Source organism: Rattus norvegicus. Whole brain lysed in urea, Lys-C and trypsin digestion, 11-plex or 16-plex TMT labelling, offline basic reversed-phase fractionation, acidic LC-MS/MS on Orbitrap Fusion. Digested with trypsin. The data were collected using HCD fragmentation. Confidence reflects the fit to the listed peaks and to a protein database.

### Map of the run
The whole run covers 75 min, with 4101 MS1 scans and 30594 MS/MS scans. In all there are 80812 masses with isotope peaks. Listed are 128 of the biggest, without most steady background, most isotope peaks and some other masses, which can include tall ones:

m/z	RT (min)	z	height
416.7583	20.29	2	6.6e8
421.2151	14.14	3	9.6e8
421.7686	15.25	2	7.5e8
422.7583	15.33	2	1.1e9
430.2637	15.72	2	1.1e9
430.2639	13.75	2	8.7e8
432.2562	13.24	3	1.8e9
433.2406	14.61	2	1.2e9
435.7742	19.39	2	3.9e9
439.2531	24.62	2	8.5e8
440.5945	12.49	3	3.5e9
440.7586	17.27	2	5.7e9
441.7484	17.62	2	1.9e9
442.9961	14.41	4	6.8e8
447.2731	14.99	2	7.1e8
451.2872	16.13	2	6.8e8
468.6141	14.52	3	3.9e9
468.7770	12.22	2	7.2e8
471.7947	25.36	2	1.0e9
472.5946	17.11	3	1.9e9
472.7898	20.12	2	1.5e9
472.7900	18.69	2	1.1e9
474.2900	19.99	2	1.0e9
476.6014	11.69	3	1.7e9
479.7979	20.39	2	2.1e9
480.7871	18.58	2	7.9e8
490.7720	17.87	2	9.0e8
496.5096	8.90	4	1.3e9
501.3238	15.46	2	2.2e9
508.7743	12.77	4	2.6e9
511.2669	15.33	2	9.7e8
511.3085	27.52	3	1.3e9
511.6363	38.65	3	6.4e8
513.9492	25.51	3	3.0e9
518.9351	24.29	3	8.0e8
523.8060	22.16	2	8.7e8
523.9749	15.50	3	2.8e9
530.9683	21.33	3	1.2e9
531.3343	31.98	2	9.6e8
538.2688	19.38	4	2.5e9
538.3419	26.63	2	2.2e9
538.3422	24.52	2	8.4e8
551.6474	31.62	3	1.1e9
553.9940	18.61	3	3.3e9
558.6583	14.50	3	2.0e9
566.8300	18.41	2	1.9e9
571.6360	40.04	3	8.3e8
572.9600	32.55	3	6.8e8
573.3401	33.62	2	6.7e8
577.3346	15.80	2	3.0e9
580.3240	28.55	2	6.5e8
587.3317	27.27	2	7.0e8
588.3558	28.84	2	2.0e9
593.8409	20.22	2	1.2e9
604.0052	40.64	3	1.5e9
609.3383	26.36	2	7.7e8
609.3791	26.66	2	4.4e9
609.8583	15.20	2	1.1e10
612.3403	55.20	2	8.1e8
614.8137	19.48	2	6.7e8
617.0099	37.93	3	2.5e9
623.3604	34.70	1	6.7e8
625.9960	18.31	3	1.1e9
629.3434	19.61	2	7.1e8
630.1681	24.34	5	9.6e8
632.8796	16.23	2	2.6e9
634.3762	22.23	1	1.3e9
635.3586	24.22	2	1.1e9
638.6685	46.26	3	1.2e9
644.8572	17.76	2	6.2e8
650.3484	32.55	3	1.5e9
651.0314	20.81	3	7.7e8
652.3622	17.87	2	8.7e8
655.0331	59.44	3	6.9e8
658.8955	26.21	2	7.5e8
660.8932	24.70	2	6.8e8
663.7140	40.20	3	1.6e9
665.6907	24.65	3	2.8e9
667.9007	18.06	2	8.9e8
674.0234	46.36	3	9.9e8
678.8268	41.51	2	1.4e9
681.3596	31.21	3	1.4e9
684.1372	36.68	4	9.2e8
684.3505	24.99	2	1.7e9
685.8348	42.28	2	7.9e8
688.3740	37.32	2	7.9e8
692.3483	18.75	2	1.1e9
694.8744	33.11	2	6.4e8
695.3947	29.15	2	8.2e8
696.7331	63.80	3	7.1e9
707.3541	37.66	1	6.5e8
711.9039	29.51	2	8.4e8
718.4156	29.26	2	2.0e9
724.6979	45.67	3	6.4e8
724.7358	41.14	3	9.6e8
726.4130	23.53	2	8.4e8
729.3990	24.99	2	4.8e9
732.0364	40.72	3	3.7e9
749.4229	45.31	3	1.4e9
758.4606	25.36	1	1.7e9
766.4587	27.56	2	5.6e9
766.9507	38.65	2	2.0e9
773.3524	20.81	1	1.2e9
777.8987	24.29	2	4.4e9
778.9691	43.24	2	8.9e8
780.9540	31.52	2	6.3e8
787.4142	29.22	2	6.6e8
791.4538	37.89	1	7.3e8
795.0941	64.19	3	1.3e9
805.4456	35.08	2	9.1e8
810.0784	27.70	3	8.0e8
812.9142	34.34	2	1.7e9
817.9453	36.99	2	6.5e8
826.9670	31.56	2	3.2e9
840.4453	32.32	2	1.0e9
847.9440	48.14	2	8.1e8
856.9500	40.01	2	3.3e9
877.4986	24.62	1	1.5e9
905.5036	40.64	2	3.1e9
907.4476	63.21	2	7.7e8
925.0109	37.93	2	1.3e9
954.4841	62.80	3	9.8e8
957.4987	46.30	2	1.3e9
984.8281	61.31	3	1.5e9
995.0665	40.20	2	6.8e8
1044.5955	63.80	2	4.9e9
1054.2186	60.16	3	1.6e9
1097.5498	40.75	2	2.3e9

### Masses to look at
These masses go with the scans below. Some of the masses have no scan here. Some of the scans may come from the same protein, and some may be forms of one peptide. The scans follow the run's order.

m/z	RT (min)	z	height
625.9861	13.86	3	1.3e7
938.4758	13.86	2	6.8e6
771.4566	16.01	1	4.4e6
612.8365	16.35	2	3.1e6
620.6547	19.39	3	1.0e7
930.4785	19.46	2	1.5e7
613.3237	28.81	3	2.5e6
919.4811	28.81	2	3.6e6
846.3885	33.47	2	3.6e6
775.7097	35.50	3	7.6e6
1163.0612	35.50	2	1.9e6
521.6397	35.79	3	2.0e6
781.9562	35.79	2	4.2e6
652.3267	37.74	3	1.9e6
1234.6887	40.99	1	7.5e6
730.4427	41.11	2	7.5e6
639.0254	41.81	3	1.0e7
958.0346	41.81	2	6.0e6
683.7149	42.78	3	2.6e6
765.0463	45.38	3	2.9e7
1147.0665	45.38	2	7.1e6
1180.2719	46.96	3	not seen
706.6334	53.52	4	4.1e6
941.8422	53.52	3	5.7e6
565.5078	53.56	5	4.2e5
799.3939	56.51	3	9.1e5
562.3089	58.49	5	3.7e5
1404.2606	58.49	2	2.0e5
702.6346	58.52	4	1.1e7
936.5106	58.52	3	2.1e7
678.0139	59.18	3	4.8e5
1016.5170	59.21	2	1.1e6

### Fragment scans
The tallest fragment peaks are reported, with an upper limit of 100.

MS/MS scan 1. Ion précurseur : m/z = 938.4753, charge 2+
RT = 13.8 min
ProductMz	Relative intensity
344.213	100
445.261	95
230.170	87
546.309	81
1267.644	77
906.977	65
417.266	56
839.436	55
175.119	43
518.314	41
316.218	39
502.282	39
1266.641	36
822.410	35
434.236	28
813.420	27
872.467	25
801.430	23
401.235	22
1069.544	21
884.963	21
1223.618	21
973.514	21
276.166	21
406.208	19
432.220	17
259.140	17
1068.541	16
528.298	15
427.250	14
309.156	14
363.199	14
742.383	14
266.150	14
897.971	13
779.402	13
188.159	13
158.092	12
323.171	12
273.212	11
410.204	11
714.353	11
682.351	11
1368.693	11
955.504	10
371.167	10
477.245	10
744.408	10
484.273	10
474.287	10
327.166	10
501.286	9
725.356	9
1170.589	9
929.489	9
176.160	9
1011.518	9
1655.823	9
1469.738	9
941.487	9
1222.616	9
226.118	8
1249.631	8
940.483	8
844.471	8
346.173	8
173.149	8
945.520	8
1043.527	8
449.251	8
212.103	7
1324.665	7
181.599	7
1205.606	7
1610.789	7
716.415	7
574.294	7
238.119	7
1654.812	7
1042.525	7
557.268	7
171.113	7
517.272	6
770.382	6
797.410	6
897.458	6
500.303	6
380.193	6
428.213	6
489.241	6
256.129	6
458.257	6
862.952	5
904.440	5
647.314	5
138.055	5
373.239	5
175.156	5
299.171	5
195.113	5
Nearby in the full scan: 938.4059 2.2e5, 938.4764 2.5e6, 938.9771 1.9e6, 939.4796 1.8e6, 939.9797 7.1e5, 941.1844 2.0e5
Likeliest peptide: [+229.1629]-NTTPTGATPPAGM[+15.9949]ASTR 99%
From: Microtubule-associated protein 4 (Map4, Q5M7W5)
Fragment assignments: 175.119 y1; 276.166 y2; 363.199 y3; 434.236 y4; 344.213 b1; 445.261 b2; 546.309 b3; 744.408 b5; 801.430 b6; 872.467 b7; 973.514 b8; 158.092 y1-17; 259.140 y2-17; 346.173 y3-17; 517.272 y5-64; 574.294 y6-64; 742.383 y8-64; 839.436 y9-64; 940.483 y10-64; 1011.518 y11-64; 1068.541 y12-64; 1266.641 y14-64; 427.250 b2-18; 528.298 b3-18; 955.504 b8-18; 316.218 a1; 417.266 a2; 518.314 a3; 716.415 a5; 844.471 a7; 945.520 a8; 226.118 internal PAG; 238.119 internal PTG-18; 256.129 internal PTG; 266.150 internal PPA; 323.171 internal PPAG; 327.166 internal PTGA; 428.213 internal PTGAT; 230.170 whole tag; 941.487 y10-64 isotope; 1069.544 y12-64 isotope

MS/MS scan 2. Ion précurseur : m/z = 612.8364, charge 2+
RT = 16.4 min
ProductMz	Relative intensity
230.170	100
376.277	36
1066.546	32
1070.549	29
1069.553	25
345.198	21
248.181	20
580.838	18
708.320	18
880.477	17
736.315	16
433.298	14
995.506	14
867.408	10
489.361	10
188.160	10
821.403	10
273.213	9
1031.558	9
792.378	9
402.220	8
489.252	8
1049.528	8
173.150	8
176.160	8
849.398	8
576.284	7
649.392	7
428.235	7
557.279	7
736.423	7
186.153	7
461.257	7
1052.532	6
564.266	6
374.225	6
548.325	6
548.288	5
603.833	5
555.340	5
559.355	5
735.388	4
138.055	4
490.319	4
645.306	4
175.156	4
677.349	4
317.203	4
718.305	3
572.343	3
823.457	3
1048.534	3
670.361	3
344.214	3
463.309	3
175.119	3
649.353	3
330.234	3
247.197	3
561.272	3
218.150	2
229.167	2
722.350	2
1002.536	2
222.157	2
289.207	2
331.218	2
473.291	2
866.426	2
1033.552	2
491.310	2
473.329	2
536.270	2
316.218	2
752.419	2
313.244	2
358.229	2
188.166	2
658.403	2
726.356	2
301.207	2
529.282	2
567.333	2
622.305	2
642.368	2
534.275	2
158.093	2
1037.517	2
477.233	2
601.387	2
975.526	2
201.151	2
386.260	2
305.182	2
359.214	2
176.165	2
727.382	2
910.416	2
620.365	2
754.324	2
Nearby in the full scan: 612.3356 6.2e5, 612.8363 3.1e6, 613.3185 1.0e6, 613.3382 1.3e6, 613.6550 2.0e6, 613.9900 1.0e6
Likeliest peptide: [+229.1629]-DGSSC[+57.0215]LK[+229.1629] 99%
From: Similar to KIAA1687 protein (Predicted) (Klhl4, A6IVB0)
Fragment assignments: 376.277 y1; 489.361 y2; 649.392 y3; 736.423 y4; 823.457 y5; 880.477 y6; 345.198 b1; 402.220 b2; 489.252 b3; 576.284 b4; 736.315 b5; 849.398 b6; 718.305 b5-18; 317.203 a1; 374.225 a2; 461.257 a3; 548.288 a4; 708.320 a5; 821.403 a6; 603.833 p-18^2; 230.170 whole tag

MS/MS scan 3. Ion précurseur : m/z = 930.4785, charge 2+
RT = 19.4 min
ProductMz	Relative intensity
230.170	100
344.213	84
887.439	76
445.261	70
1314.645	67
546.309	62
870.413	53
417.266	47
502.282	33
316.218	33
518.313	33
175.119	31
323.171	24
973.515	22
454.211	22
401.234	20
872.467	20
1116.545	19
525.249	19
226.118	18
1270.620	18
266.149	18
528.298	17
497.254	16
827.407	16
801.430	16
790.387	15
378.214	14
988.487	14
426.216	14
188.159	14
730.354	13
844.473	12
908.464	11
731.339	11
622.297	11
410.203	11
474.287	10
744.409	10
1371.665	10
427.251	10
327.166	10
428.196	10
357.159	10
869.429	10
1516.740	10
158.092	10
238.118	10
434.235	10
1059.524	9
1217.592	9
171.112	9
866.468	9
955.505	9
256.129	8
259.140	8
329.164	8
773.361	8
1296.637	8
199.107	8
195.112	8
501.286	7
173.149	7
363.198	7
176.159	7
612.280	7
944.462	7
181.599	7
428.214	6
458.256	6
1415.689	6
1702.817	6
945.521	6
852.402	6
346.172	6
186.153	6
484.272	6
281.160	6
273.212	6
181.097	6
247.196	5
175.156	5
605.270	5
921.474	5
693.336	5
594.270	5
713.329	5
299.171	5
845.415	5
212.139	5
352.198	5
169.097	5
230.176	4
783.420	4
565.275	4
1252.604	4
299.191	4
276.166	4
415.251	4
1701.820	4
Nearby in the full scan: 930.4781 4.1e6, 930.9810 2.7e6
Compared with scan 1, this peptide measures about 15.99 Da lighter. The peaks in common include that scan's b5, b6, b7, b8, y1, y2, y3 and y4.
Likeliest peptide: [+229.1629]-NTTPTGATPPAGMASTR 99%
From: Microtubule-associated protein 4 (Map4, Q5M7W5)
Fragment assignments: 175.119 y1; 276.166 y2; 363.198 y3; 434.235 y4; 565.275 y5; 622.297 y6; 693.336 y7; 790.387 y8; 887.439 y9; 988.487 y10; 1059.524 y11; 1116.545 y12; 1217.592 y13; 1314.645 y14; 1415.689 y15; 1516.740 y16; 344.213 b1; 445.261 b2; 546.309 b3; 744.409 b5; 801.430 b6; 872.467 b7; 973.515 b8; 158.092 y1-17; 259.140 y2-17; 346.172 y3-17; 605.270 y6-17; 773.361 y8-17; 869.429 y9-18; 870.413 y9-17; 1296.637 y14-18; 427.251 b2-18; 528.298 b3-18; 783.420 b6-18; 955.505 b8-18; 316.218 a1; 417.266 a2; 518.313 a3; 844.473 a7; 945.521 a8; 921.474 p-18^2; 169.097 internal PA; 171.112 internal TP-28; 181.097 internal TP-18; 195.112 internal PP; 199.107 internal TP; 226.118 internal PAG; 238.118 internal PTG-18; 256.129 internal PTG; 266.149 internal PPA; 323.171 internal PPAG; 327.166 internal PTGA; 357.159 internal PAGM; 428.196 internal PAGMA; 428.214 internal PTGAT; 454.211 internal PPAGM; 525.249 internal PPAGMA; 230.170 whole tag

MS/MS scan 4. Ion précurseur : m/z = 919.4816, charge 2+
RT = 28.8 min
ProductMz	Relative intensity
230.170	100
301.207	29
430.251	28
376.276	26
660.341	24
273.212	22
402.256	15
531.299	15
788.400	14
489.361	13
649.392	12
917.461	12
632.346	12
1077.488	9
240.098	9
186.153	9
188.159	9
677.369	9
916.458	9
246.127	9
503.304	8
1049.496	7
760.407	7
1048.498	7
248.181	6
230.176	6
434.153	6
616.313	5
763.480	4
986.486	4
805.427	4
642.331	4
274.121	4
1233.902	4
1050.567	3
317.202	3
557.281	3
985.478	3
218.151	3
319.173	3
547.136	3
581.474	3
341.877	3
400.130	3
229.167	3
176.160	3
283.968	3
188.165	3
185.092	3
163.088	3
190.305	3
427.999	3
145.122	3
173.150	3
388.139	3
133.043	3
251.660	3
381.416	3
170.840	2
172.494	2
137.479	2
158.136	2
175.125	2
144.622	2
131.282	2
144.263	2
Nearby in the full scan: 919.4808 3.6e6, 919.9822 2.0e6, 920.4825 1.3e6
Likeliest peptide: [+229.1629]-AETEQQC[+57.0215]LC[+57.0215]LK[+229.1629] 99%
From: GRIP and coiled-coil domain-containing protein 2 (Gcc2, D3ZZL9)
Fragment assignments: 376.276 y1; 489.361 y2; 649.392 y3; 1050.567 y6; 301.207 b1; 430.251 b2; 531.299 b3; 660.341 b4; 788.400 b5; 916.458 b6; 642.331 b4-18; 273.212 a1; 402.256 a2; 503.304 a3; 632.346 a4; 760.407 a5; 246.127 internal C[+57.0215]L-28; 274.121 internal C[+57.0215]L; 434.153 internal C[+57.0215]LC[+57.0215]; 133.043 immonium C(cam); 230.170 whole tag

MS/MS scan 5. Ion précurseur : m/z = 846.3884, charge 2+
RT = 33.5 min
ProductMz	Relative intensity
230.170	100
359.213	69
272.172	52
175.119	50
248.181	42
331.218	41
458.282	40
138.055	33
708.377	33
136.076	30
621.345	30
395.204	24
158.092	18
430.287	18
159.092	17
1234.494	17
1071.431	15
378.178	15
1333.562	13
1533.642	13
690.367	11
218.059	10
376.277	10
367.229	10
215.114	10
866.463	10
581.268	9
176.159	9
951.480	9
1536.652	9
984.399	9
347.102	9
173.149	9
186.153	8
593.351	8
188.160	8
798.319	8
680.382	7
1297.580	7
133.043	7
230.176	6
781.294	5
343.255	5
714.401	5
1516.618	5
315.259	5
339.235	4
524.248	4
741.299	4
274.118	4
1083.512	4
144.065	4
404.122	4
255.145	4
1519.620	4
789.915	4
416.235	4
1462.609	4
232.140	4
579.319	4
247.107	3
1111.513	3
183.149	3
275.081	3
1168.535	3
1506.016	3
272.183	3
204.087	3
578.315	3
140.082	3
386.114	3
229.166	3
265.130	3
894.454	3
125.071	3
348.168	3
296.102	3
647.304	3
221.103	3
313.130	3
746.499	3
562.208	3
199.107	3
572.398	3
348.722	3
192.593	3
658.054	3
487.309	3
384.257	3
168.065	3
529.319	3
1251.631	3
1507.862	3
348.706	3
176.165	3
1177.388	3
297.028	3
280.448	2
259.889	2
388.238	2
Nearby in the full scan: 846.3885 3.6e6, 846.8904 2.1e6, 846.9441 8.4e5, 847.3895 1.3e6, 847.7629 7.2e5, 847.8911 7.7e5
Likeliest peptide: [+229.1629]-EVYSWGC[+57.0215]GEYGR 99%
From: Serine/threonine-protein kinase Nek9 (Nek9, A0A8I6AQL7)
Fragment assignments: 175.119 y1; 232.140 y2; 395.204 y3; 524.248 y4; 581.268 y5; 741.299 y6; 798.319 y7; 984.399 y8; 1071.431 y9; 1234.494 y10; 1333.562 y11; 359.213 b1; 458.282 b2; 621.345 b3; 708.377 b4; 894.454 b5; 951.480 b6; 1111.513 b7; 1168.535 b8; 1297.580 b9; 158.092 y1-17; 215.114 y2-17; 378.178 y3-17; 781.294 y7-17; 690.367 b4-18; 331.218 a1; 430.287 a2; 593.351 a3; 680.382 a4; 866.463 a5; 1083.512 a7; 218.059 internal GC[+57.0215]; 274.118 internal SW; 275.081 internal GC[+57.0215]G; 347.102 internal C[+57.0215]GE; 404.122 internal GC[+57.0215]GE; 133.043 immonium C(cam); 136.076 immonium Y; 159.092 immonium W; 230.170 whole tag

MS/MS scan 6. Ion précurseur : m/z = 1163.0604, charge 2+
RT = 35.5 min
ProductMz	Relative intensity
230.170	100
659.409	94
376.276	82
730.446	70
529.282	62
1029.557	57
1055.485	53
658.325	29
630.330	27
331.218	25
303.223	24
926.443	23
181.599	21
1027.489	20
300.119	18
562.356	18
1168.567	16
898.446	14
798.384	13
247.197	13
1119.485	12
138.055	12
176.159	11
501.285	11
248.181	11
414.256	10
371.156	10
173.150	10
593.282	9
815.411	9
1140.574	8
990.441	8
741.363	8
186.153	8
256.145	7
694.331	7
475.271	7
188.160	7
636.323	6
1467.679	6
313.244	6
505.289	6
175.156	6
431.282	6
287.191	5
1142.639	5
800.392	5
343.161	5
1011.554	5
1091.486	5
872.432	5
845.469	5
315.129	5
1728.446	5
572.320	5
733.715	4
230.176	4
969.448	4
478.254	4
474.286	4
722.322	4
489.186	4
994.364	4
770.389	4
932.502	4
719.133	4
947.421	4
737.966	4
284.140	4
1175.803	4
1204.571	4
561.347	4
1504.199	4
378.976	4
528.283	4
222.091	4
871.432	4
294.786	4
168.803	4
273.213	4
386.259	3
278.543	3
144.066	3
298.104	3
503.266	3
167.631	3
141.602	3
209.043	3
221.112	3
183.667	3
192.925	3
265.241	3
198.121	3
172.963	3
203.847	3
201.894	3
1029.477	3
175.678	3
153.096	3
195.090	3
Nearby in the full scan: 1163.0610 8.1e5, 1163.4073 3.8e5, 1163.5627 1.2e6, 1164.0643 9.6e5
Likeliest peptide: [+229.1629]-TM[+15.9949]DEM[+15.9949]GQEIPSDAPWK[+229.1629] 99%
From: Amine oxidase [flavin-containing] B (Maob, P19643)
Fragment assignments: 376.276 y1; 562.356 y2; 659.409 y3; 730.446 y4; 845.469 y5; 932.502 y6; 1029.557 y7; 1142.639 y8; 331.218 b1; 478.254 b2; 593.282 b3; 722.322 b4; 1011.554 y7-18; 414.256 b2-64; 529.282 b3-64; 658.325 b4-64; 990.441 b7-64; 1119.485 b8-64; 303.223 a1; 694.331 a4; 300.119 internal PSD; 315.129 internal GQE; 371.156 internal PSDA; 230.170 whole tag

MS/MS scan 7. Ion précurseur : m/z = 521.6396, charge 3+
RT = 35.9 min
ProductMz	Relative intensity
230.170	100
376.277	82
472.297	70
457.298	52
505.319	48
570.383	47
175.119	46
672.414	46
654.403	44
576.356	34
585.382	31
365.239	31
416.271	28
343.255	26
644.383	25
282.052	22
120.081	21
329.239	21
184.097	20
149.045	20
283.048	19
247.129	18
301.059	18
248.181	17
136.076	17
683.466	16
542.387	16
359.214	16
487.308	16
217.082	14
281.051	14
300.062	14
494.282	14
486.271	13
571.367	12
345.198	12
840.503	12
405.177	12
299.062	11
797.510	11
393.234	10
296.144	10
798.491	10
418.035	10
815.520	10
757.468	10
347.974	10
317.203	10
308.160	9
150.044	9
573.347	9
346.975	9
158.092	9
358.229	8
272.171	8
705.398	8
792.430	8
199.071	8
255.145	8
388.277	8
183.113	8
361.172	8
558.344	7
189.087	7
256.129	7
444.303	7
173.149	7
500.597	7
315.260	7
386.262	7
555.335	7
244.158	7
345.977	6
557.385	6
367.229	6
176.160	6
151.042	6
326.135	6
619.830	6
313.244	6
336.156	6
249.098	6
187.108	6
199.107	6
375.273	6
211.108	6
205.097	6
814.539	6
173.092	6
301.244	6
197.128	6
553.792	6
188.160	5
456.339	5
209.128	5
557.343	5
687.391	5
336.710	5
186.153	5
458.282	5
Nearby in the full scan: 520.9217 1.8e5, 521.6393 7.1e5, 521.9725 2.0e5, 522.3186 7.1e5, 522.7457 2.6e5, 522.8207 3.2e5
Likeliest peptide: [+229.1629]-IEISVSEAEK[+229.1629] 99%
From: Sorting nexin-4 (Snx4, A0A8I6AAD8)
Fragment assignments: 376.277 y1; 505.319 y2; 576.356 y3; 705.398 y4; 792.430 y5; 343.255 b1; 472.297 b2; 585.382 b3; 672.414 b4; 487.308 y2-18; 244.158 y2-18^2; 558.344 y3-18; 687.391 y4-18; 654.403 b4-18; 840.503 b6-18; 315.260 a1; 444.303 a2; 557.385 a3; 230.170 whole tag

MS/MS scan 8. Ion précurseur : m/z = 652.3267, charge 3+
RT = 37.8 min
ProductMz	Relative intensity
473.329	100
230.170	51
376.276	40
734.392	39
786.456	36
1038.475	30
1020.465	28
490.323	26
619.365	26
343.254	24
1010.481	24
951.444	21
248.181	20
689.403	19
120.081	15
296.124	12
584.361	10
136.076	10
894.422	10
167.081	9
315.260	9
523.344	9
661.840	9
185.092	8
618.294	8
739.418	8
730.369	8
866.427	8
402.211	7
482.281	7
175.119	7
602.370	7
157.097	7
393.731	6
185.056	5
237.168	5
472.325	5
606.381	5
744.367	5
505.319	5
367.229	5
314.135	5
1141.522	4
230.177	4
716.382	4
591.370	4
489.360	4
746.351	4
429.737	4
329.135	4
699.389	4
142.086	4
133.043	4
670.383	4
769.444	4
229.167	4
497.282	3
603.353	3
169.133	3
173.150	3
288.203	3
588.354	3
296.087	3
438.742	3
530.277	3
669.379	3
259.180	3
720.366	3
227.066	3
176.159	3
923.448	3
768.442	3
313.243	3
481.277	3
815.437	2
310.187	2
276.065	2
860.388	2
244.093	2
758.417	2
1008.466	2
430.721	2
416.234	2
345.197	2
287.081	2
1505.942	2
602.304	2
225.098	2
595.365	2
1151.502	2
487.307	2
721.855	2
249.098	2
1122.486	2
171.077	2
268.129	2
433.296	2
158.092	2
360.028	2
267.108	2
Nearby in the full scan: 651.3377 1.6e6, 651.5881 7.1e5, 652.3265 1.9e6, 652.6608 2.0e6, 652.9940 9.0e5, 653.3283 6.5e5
Likeliest peptide: [+229.1629]-IFEDC[+57.0215]GSMPSEPK[+229.1629] 99%
From: Sodium/potassium-transporting ATPase subunit beta-1 (Atp1b1, P07340)
Fragment assignments: 376.276 y1; 473.329 y2; 237.168 y2^2; 602.370 y3; 689.403 y4; 786.456 y5; 393.731 y5^2; 343.254 b1; 490.323 b2; 619.365 b3; 734.392 b4; 894.422 b5; 951.444 b6; 1038.475 b7; 584.361 y3-18; 768.442 y5-18; 716.382 b4-18; 1020.465 b7-18; 1151.502 b8-18; 315.260 a1; 591.370 a3; 866.427 a5; 923.448 a6; 1010.481 a7; 157.097 internal PS-28; 167.081 internal PS-18; 185.092 internal PS; 276.065 internal DC[+57.0215]; 296.124 internal PSE-18; 314.135 internal PSE; 120.081 immonium F; 133.043 immonium C(cam); 230.170 whole tag

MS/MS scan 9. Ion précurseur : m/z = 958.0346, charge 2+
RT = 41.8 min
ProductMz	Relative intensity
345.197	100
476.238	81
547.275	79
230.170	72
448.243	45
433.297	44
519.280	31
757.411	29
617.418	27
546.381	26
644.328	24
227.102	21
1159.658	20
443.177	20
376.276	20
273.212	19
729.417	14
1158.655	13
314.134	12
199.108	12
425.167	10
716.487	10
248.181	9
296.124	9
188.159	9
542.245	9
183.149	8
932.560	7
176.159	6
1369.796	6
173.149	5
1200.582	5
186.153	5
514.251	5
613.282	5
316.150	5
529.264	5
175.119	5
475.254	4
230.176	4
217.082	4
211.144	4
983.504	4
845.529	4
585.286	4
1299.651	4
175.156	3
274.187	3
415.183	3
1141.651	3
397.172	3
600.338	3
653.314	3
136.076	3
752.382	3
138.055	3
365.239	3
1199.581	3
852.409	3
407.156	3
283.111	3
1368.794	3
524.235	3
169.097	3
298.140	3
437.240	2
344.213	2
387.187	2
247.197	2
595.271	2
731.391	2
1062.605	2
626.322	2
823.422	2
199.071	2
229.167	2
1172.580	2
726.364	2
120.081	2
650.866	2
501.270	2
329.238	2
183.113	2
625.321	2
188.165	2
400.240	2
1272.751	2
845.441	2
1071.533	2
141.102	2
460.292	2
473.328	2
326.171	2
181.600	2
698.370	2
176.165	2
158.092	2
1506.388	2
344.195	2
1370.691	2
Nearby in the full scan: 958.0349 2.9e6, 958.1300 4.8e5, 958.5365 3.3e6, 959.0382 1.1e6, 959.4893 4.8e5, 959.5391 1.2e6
Likeliest peptide: [+229.1629]-DMAPLPESEVALGK[+229.1629] 99%
From: Microtubule-associated protein 4 (Map4, Q5M7W5)
Fragment assignments: 376.276 y1; 433.297 y2; 546.381 y3; 617.418 y4; 716.487 y5; 845.529 y6; 932.560 y7; 1158.655 y9; 1368.794 y11; 345.197 b1; 476.238 b2; 547.275 b3; 644.328 b4; 757.411 b5; 983.504 b7; 1199.581 b9; 529.264 b3-18; 626.322 b4-18; 448.243 a2; 519.280 a3; 729.417 a5; 141.102 internal AP-28; 169.097 internal AP; 183.149 internal PL-28; 199.071 internal ES-18; 199.108 internal PE-28; 211.144 internal PL; 217.082 internal ES; 227.102 internal PE; 296.124 internal PES-18; 298.140 internal SEV-18; 314.134 internal PES; 316.150 internal SEV; 387.187 internal SEVA; 437.240 internal PLPE; 443.177 internal PESE; 542.245 internal PESEV; 613.282 internal PESEVA; 653.314 internal PLPESE; 230.170 whole tag

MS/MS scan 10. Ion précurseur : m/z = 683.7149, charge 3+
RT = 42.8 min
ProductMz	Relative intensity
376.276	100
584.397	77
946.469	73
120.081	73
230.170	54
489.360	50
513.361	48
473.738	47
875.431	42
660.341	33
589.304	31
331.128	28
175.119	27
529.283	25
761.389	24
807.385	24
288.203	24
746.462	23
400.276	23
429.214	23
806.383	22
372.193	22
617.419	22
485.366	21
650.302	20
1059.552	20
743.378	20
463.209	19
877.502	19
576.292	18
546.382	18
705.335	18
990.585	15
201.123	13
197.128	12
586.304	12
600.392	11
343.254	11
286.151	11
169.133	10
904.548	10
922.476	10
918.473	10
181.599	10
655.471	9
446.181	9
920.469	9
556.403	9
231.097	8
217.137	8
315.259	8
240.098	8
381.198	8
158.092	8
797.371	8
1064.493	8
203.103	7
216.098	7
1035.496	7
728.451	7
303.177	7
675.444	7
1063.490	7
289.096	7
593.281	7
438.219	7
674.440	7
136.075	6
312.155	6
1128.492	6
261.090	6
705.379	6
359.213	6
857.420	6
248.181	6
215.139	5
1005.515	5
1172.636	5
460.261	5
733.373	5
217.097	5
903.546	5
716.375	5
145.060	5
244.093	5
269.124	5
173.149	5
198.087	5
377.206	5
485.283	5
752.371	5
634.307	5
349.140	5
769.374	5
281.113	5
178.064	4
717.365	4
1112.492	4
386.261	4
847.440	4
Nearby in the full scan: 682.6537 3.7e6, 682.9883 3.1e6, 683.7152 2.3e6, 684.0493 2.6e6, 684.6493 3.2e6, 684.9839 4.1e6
Likeliest peptide: [+229.1629]-ETEATNAILMEQIK[+229.1629] 99%
From: GRIP and coiled-coil domain-containing protein 2 (Gcc2, D3ZZL9)
Fragment assignments: 376.276 y1; 489.360 y2; 617.419 y3; 746.462 y4; 877.502 y5; 990.585 y6; 359.213 b1; 460.261 b2; 589.304 b3; 660.341 b4; 761.389 b5; 875.431 b6; 946.469 b7; 1059.552 b8; 1172.636 b9; 600.392 y3-17; 728.451 y4-18; 743.378 b5-18; 857.420 b6-18; 847.440 a6; 918.473 a7; 230.170 whole tag

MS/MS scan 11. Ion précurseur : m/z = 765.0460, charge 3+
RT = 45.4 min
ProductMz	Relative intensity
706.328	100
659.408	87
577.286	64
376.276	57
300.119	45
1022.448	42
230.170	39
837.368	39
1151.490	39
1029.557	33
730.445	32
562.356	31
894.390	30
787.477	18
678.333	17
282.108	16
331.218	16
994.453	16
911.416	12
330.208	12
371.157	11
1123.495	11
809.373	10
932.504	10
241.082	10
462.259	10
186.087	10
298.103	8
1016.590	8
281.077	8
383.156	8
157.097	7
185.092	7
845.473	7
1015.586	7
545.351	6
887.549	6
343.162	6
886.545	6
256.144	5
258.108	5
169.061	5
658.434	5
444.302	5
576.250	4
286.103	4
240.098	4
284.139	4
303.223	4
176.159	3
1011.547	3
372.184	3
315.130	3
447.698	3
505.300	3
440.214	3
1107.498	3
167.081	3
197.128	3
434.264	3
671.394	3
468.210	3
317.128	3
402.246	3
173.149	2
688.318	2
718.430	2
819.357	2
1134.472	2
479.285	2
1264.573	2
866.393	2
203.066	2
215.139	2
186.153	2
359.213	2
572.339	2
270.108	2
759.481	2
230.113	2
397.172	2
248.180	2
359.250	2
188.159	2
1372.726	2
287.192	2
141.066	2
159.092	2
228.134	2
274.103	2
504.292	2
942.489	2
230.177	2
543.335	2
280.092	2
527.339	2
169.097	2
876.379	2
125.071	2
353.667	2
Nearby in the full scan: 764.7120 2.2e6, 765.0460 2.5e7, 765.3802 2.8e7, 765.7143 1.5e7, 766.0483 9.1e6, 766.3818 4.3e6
Compared with scan 6, the neutral mass is about 31.99 Da lighter. Shared peaks include that scan's b1, y1, y2, y3, y4, y5, y6 and y7.
Likeliest peptide: [+229.1629]-TMDEMGQEIPSDAPWK[+229.1629] 99%
From: Amine oxidase [flavin-containing] B (Maob, P19643)
Fragment assignments: 376.276 y1; 562.356 y2; 659.408 y3; 330.208 y3^2; 730.445 y4; 845.473 y5; 932.504 y6; 1029.557 y7; 331.218 b1; 462.259 b2; 577.286 b3; 706.328 b4; 837.368 b5; 894.390 b6; 1022.448 b7; 1151.490 b8; 1264.573 b9; 359.250 y1-17; 1011.547 y7-18; 688.318 b4-18; 819.357 b5-18; 876.379 b6-18; 1134.472 b8-17; 303.223 a1; 434.264 a2; 678.333 a4; 809.373 a5; 866.393 a6; 994.453 a7; 1123.495 a8; 157.097 internal PS-28; 167.081 internal PS-18; 169.097 internal AP; 185.092 internal PS; 186.087 internal GQ; 203.066 internal SD; 230.113 internal QE-28; 240.098 internal QE-18; 256.144 internal PW-28; 258.108 internal QE; 274.103 internal SDA; 282.108 internal PSD-18; 284.139 internal PW; 300.119 internal PSD; 315.130 internal GQE; 317.128 internal MGQ; 371.157 internal PSDA; 468.210 internal PSDAP; 159.092 immonium W; 230.170 whole tag

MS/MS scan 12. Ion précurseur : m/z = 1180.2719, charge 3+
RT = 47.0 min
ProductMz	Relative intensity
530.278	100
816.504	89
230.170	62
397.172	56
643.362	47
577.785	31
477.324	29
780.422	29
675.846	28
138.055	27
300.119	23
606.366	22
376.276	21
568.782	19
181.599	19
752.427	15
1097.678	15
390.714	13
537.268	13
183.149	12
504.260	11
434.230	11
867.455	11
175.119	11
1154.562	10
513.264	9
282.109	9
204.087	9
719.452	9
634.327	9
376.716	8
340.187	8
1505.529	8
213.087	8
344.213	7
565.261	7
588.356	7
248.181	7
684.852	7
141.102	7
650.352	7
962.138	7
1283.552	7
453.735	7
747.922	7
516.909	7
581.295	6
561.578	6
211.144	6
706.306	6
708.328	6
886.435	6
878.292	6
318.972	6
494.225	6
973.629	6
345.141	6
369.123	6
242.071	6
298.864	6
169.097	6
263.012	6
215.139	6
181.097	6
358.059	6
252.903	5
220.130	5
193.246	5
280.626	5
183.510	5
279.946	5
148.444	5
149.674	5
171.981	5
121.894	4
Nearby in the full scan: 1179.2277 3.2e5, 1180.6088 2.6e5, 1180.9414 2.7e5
Likeliest peptide: [+229.1629]-NADLHSGTELTLDNSM[+15.9949]TPPSDPALPLETK[+229.1629] 99%
From: Microtubule-associated protein 4 (Map4, Q5M7W5)
Fragment assignments: 376.276 y1; 477.324 y2; 606.366 y3; 719.452 y4; 816.504 y5; 1097.678 y8; 344.213 b1; 530.278 b3; 643.362 b4; 780.422 b5; 390.714 b5^2; 867.455 b6; 434.230 b6^2; 513.264 b8^2; 1154.562 b9; 577.785 b9^2; 634.327 b10^2; 684.852 b11^2; 588.356 y3-18; 453.735 b7-18^2; 504.260 b8-18^2; 568.782 b9-18^2; 675.846 b11-18^2; 752.427 a5; 141.102 internal PA-28; 169.097 internal PA; 183.149 internal LP-28; 211.144 internal LP; 213.087 internal DP; 215.139 internal LT; 282.109 internal PSD-18; 300.119 internal PSD; 340.187 internal PLE; 397.172 internal PPSD; 494.225 internal PPSDP; 565.261 internal PPSDPA; 581.295 internal PSDPAL; 230.170 whole tag

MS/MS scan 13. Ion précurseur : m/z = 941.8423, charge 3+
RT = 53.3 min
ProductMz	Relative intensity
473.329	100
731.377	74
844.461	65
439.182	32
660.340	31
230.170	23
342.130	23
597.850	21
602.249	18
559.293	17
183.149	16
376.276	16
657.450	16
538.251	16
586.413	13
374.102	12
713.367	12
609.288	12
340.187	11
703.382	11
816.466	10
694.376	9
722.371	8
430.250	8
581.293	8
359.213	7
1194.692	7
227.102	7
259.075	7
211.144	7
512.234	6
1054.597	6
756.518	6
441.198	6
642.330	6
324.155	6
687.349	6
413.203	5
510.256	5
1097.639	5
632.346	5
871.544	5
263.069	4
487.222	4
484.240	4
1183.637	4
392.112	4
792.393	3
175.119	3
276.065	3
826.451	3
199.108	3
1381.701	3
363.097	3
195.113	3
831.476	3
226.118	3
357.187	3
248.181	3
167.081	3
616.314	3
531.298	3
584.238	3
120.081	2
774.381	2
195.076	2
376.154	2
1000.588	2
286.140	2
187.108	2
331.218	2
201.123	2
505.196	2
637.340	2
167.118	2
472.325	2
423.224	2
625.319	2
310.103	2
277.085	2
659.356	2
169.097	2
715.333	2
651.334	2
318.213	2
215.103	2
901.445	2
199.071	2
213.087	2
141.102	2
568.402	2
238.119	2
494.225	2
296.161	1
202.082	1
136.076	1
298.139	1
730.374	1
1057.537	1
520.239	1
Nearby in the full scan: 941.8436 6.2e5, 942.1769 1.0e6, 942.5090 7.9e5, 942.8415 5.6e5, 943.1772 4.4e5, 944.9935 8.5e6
Likeliest peptide: [+229.1629]-EAETALPIEM[+15.9949]DLAPPEDVALPK[+229.1629] 99%
From: Microtubule-associated protein 4 (Map4, Q5M7W5)
Fragment assignments: 376.276 y1; 473.329 y2; 586.413 y3; 657.450 y4; 756.518 y5; 871.544 y6; 1000.588 y7; 1097.639 y8; 1194.692 y9; 597.850 y9^2; 359.213 b1; 430.250 b2; 559.293 b3; 660.340 b4; 731.377 b5; 844.461 b6; 1054.597 b8; 1183.637 b9; 568.402 y3-18; 642.330 b4-18; 713.367 b5-18; 826.451 b6-18; 1381.701 b11-64; 331.218 a1; 531.298 a3; 632.346 a4; 703.382 a5; 816.466 a6; 141.102 internal AP-28; 167.118 internal PP-28; 169.097 internal AP; 183.149 internal LP-28; 187.108 internal DV-28; 195.113 internal PP; 199.108 internal PE-28; 211.144 internal LP; 215.103 internal DV; 227.102 internal PE; 259.075 internal EM[+15.9949]-18; 263.069 internal M[+15.9949]D; 277.085 internal EM[+15.9949]; 286.140 internal DVA; 324.155 internal PPE; 340.187 internal PIE; 342.130 internal PED; 374.102 internal EM[+15.9949]D-18; 376.154 internal M[+15.9949]DL; 392.112 internal EM[+15.9949]D; 439.182 internal PPED; 441.198 internal PEDV; 487.222 internal PIEM[+15.9949]; 505.196 internal IEM[+15.9949]D; 512.234 internal PEDVA; 538.251 internal PPEDV; 602.249 internal PIEM[+15.9949]D; 609.288 internal PPEDVA; 625.319 internal PEDVAL; 715.333 internal PIEM[+15.9949]DL; 230.170 whole tag

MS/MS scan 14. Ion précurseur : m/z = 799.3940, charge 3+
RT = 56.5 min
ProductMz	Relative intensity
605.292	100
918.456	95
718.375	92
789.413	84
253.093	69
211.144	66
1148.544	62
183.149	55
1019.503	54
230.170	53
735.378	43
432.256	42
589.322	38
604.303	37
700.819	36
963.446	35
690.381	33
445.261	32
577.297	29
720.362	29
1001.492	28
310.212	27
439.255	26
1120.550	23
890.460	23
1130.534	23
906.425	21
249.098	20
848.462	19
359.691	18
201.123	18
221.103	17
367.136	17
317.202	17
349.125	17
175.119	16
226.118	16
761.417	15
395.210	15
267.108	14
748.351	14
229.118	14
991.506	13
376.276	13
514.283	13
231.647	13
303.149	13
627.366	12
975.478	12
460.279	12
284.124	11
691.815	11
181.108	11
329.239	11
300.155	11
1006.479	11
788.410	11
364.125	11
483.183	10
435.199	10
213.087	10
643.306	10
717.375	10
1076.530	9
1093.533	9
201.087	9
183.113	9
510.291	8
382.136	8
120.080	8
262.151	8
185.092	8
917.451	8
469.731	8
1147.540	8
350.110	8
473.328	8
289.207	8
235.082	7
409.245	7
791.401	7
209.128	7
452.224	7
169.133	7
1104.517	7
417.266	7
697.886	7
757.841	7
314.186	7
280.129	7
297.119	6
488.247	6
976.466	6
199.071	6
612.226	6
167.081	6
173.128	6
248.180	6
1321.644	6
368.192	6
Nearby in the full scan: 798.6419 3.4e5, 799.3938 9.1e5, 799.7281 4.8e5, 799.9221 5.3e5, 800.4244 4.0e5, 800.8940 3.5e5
Likeliest peptide: [+229.1629]-VMEMADGIEVEDLPQFTSR 90%
From: CDKN2AIP N-terminal-like protein (Cdkn2aipnl, Q5RK03)
Fragment assignments: 175.119 y1; 262.151 y2; 735.378 y6; 368.192 y6^2; 848.462 y7; 329.239 b1; 460.279 b2; 589.322 b3; 720.362 b4; 791.401 b5; 906.425 b6; 963.446 b7; 1076.530 b8; 120.080 immonium F; 230.170 whole tag

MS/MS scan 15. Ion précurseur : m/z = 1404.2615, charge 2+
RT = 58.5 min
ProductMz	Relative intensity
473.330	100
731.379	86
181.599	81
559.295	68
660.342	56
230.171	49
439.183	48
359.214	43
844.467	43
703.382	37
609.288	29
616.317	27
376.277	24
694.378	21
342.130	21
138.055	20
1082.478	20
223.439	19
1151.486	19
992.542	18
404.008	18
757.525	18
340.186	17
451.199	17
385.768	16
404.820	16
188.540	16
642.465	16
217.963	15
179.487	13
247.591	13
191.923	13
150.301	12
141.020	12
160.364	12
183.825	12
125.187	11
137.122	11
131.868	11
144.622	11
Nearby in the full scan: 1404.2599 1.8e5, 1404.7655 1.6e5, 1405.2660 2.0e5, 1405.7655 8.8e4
Against scan 13, the neutral mass is about 16.00 Da lighter. Shared peaks include scan 13's b1, b3, b4, b5, b6, y1 and y2.
Likeliest peptide: [+229.1629]-EAETALPIEMDLAPPEDVALPK[+229.1629] 90%
From: Microtubule-associated protein 4 (Map4, Q5M7W5)
Fragment assignments: 376.277 y1; 473.330 y2; 359.214 b1; 559.295 b3; 660.342 b4; 731.379 b5; 844.467 b6; 703.382 a5; 340.186 internal PIE; 342.130 internal PED; 439.183 internal PPED; 609.288 internal PPEDVA; 230.171 whole tag

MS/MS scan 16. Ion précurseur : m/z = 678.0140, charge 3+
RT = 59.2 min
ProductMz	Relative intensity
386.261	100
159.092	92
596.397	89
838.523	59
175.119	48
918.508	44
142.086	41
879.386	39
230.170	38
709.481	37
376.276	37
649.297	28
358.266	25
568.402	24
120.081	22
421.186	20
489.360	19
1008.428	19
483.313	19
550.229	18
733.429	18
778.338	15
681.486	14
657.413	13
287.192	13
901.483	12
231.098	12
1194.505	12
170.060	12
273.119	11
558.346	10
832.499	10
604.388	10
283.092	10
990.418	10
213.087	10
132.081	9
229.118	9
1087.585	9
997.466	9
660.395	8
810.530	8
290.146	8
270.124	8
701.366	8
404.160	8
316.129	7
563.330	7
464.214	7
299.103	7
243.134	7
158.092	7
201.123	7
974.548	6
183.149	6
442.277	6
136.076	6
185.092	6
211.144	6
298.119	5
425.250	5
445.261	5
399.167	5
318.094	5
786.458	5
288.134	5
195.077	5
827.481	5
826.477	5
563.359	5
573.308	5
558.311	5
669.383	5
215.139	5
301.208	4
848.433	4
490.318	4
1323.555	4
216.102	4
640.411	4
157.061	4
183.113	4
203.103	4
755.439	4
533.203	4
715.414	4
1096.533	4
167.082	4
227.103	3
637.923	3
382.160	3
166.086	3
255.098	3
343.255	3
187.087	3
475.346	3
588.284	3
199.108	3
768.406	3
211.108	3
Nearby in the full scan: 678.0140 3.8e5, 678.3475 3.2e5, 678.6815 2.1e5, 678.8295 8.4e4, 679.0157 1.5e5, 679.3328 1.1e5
Likeliest peptide: [+229.1629]-GVPLLEWETEVEMDR 99%
From: Chloride channel protein (Clcn6, A6IU39)
Fragment assignments: 175.119 y1; 290.146 y2; 421.186 y3; 550.229 y4; 649.297 y5; 778.338 y6; 879.386 y7; 1008.428 y8; 1194.505 y9; 1323.555 y10; 287.192 b1; 386.261 b2; 483.313 b3; 596.397 b4; 709.481 b5; 838.523 b6; 158.092 y1-17; 273.119 y2-17; 404.160 y3-17; 533.203 y4-17; 990.418 y8-18; 358.266 a2; 568.402 a4; 681.486 a5; 810.530 a6; 183.149 internal PL-28; 201.123 internal EV-28; 203.103 internal ET-28; 211.108 internal EV-18; 211.144 internal PL; 213.087 internal ET-18; 215.139 internal LE-28; 229.118 internal EV; 231.098 internal ET; 243.134 internal LE; 288.134 internal EW-28; 298.119 internal EW-18; 316.129 internal EW; 159.092 immonium W; 230.170 whole tag

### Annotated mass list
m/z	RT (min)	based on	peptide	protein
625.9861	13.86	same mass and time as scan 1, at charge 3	[+229.1629]-NTTPTGATPPAGM[+15.9949]ASTR	Map4
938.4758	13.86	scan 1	[+229.1629]-NTTPTGATPPAGM[+15.9949]ASTR	Map4
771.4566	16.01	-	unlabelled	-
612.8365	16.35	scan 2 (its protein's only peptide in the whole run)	[+229.1629]-DGSSC[+57.0215]LK[+229.1629]	Klhl4 (rests on one peptide)
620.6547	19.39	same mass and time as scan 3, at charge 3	[+229.1629]-NTTPTGATPPAGMASTR	Map4
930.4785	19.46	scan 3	[+229.1629]-NTTPTGATPPAGMASTR	Map4
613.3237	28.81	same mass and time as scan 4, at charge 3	[+229.1629]-AETEQQC[+57.0215]LC[+57.0215]LK[+229.1629]	Gcc2
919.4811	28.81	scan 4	[+229.1629]-AETEQQC[+57.0215]LC[+57.0215]LK[+229.1629]	Gcc2
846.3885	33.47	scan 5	[+229.1629]-EVYSWGC[+57.0215]GEYGR	Nek9
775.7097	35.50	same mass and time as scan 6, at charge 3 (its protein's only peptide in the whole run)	[+229.1629]-TM[+15.9949]DEM[+15.9949]GQEIPSDAPWK[+229.1629]	Maob (rests on one peptide)
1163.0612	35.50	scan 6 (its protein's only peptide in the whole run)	[+229.1629]-TM[+15.9949]DEM[+15.9949]GQEIPSDAPWK[+229.1629]	Maob (rests on one peptide)
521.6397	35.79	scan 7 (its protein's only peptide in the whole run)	[+229.1629]-IEISVSEAEK[+229.1629]	Snx4 (rests on one peptide)
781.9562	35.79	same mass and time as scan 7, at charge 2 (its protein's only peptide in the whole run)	[+229.1629]-IEISVSEAEK[+229.1629]	Snx4 (rests on one peptide)
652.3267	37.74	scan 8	[+229.1629]-IFEDC[+57.0215]GSMPSEPK[+229.1629]	Atp1b1
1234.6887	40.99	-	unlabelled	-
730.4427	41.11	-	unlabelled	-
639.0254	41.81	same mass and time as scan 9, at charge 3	[+229.1629]-DMAPLPESEVALGK[+229.1629]	Map4
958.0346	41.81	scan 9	[+229.1629]-DMAPLPESEVALGK[+229.1629]	Map4
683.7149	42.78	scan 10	[+229.1629]-ETEATNAILMEQIK[+229.1629]	Gcc2
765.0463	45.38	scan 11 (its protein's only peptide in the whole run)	[+229.1629]-TMDEMGQEIPSDAPWK[+229.1629]	Maob (rests on one peptide)
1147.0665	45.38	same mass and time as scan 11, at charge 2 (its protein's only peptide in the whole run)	[+229.1629]-TMDEMGQEIPSDAPWK[+229.1629]	Maob (rests on one peptide)
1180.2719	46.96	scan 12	[+229.1629]-NADLHSGTELTLDNSM[+15.9949]TPPSDPALPLETK[+229.1629]	Map4
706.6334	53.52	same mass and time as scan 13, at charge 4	[+229.1629]-EAETALPIEM[+15.9949]DLAPPEDVALPK[+229.1629]	Map4
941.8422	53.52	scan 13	[+229.1629]-EAETALPIEM[+15.9949]DLAPPEDVALPK[+229.1629]	Map4
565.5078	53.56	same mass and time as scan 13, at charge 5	[+229.1629]-EAETALPIEM[+15.9949]DLAPPEDVALPK[+229.1629]	Map4
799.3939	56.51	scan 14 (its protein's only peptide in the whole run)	[+229.1629]-VMEMADGIEVEDLPQFTSR	Cdkn2aipnl (rests on one peptide)
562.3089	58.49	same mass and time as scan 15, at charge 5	[+229.1629]-EAETALPIEMDLAPPEDVALPK[+229.1629]	Map4
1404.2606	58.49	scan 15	[+229.1629]-EAETALPIEMDLAPPEDVALPK[+229.1629]	Map4
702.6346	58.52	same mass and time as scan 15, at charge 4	[+229.1629]-EAETALPIEMDLAPPEDVALPK[+229.1629]	Map4
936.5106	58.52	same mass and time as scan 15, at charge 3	[+229.1629]-EAETALPIEMDLAPPEDVALPK[+229.1629]	Map4
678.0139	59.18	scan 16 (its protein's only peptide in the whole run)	[+229.1629]-GVPLLEWETEVEMDR	Clcn6 (rests on one peptide)
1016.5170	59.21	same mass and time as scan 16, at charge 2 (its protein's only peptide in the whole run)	[+229.1629]-GVPLLEWETEVEMDR	Clcn6 (rests on one peptide)

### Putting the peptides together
- Scans 1, 3, 9, 12, 13 and 15: 4 peptides of Microtubule-associated protein 4 (Map4, Q5M7W5). These scans cover residues 354-375, 476-489, 530-558 and 846-862 of its 1057 residues.
- Scans 4 and 10: 2 peptides of GRIP and coiled-coil domain-containing protein 2 (Gcc2, D3ZZL9). These scans cover residues 85-95 and 1576-1589 of its 1679 residues.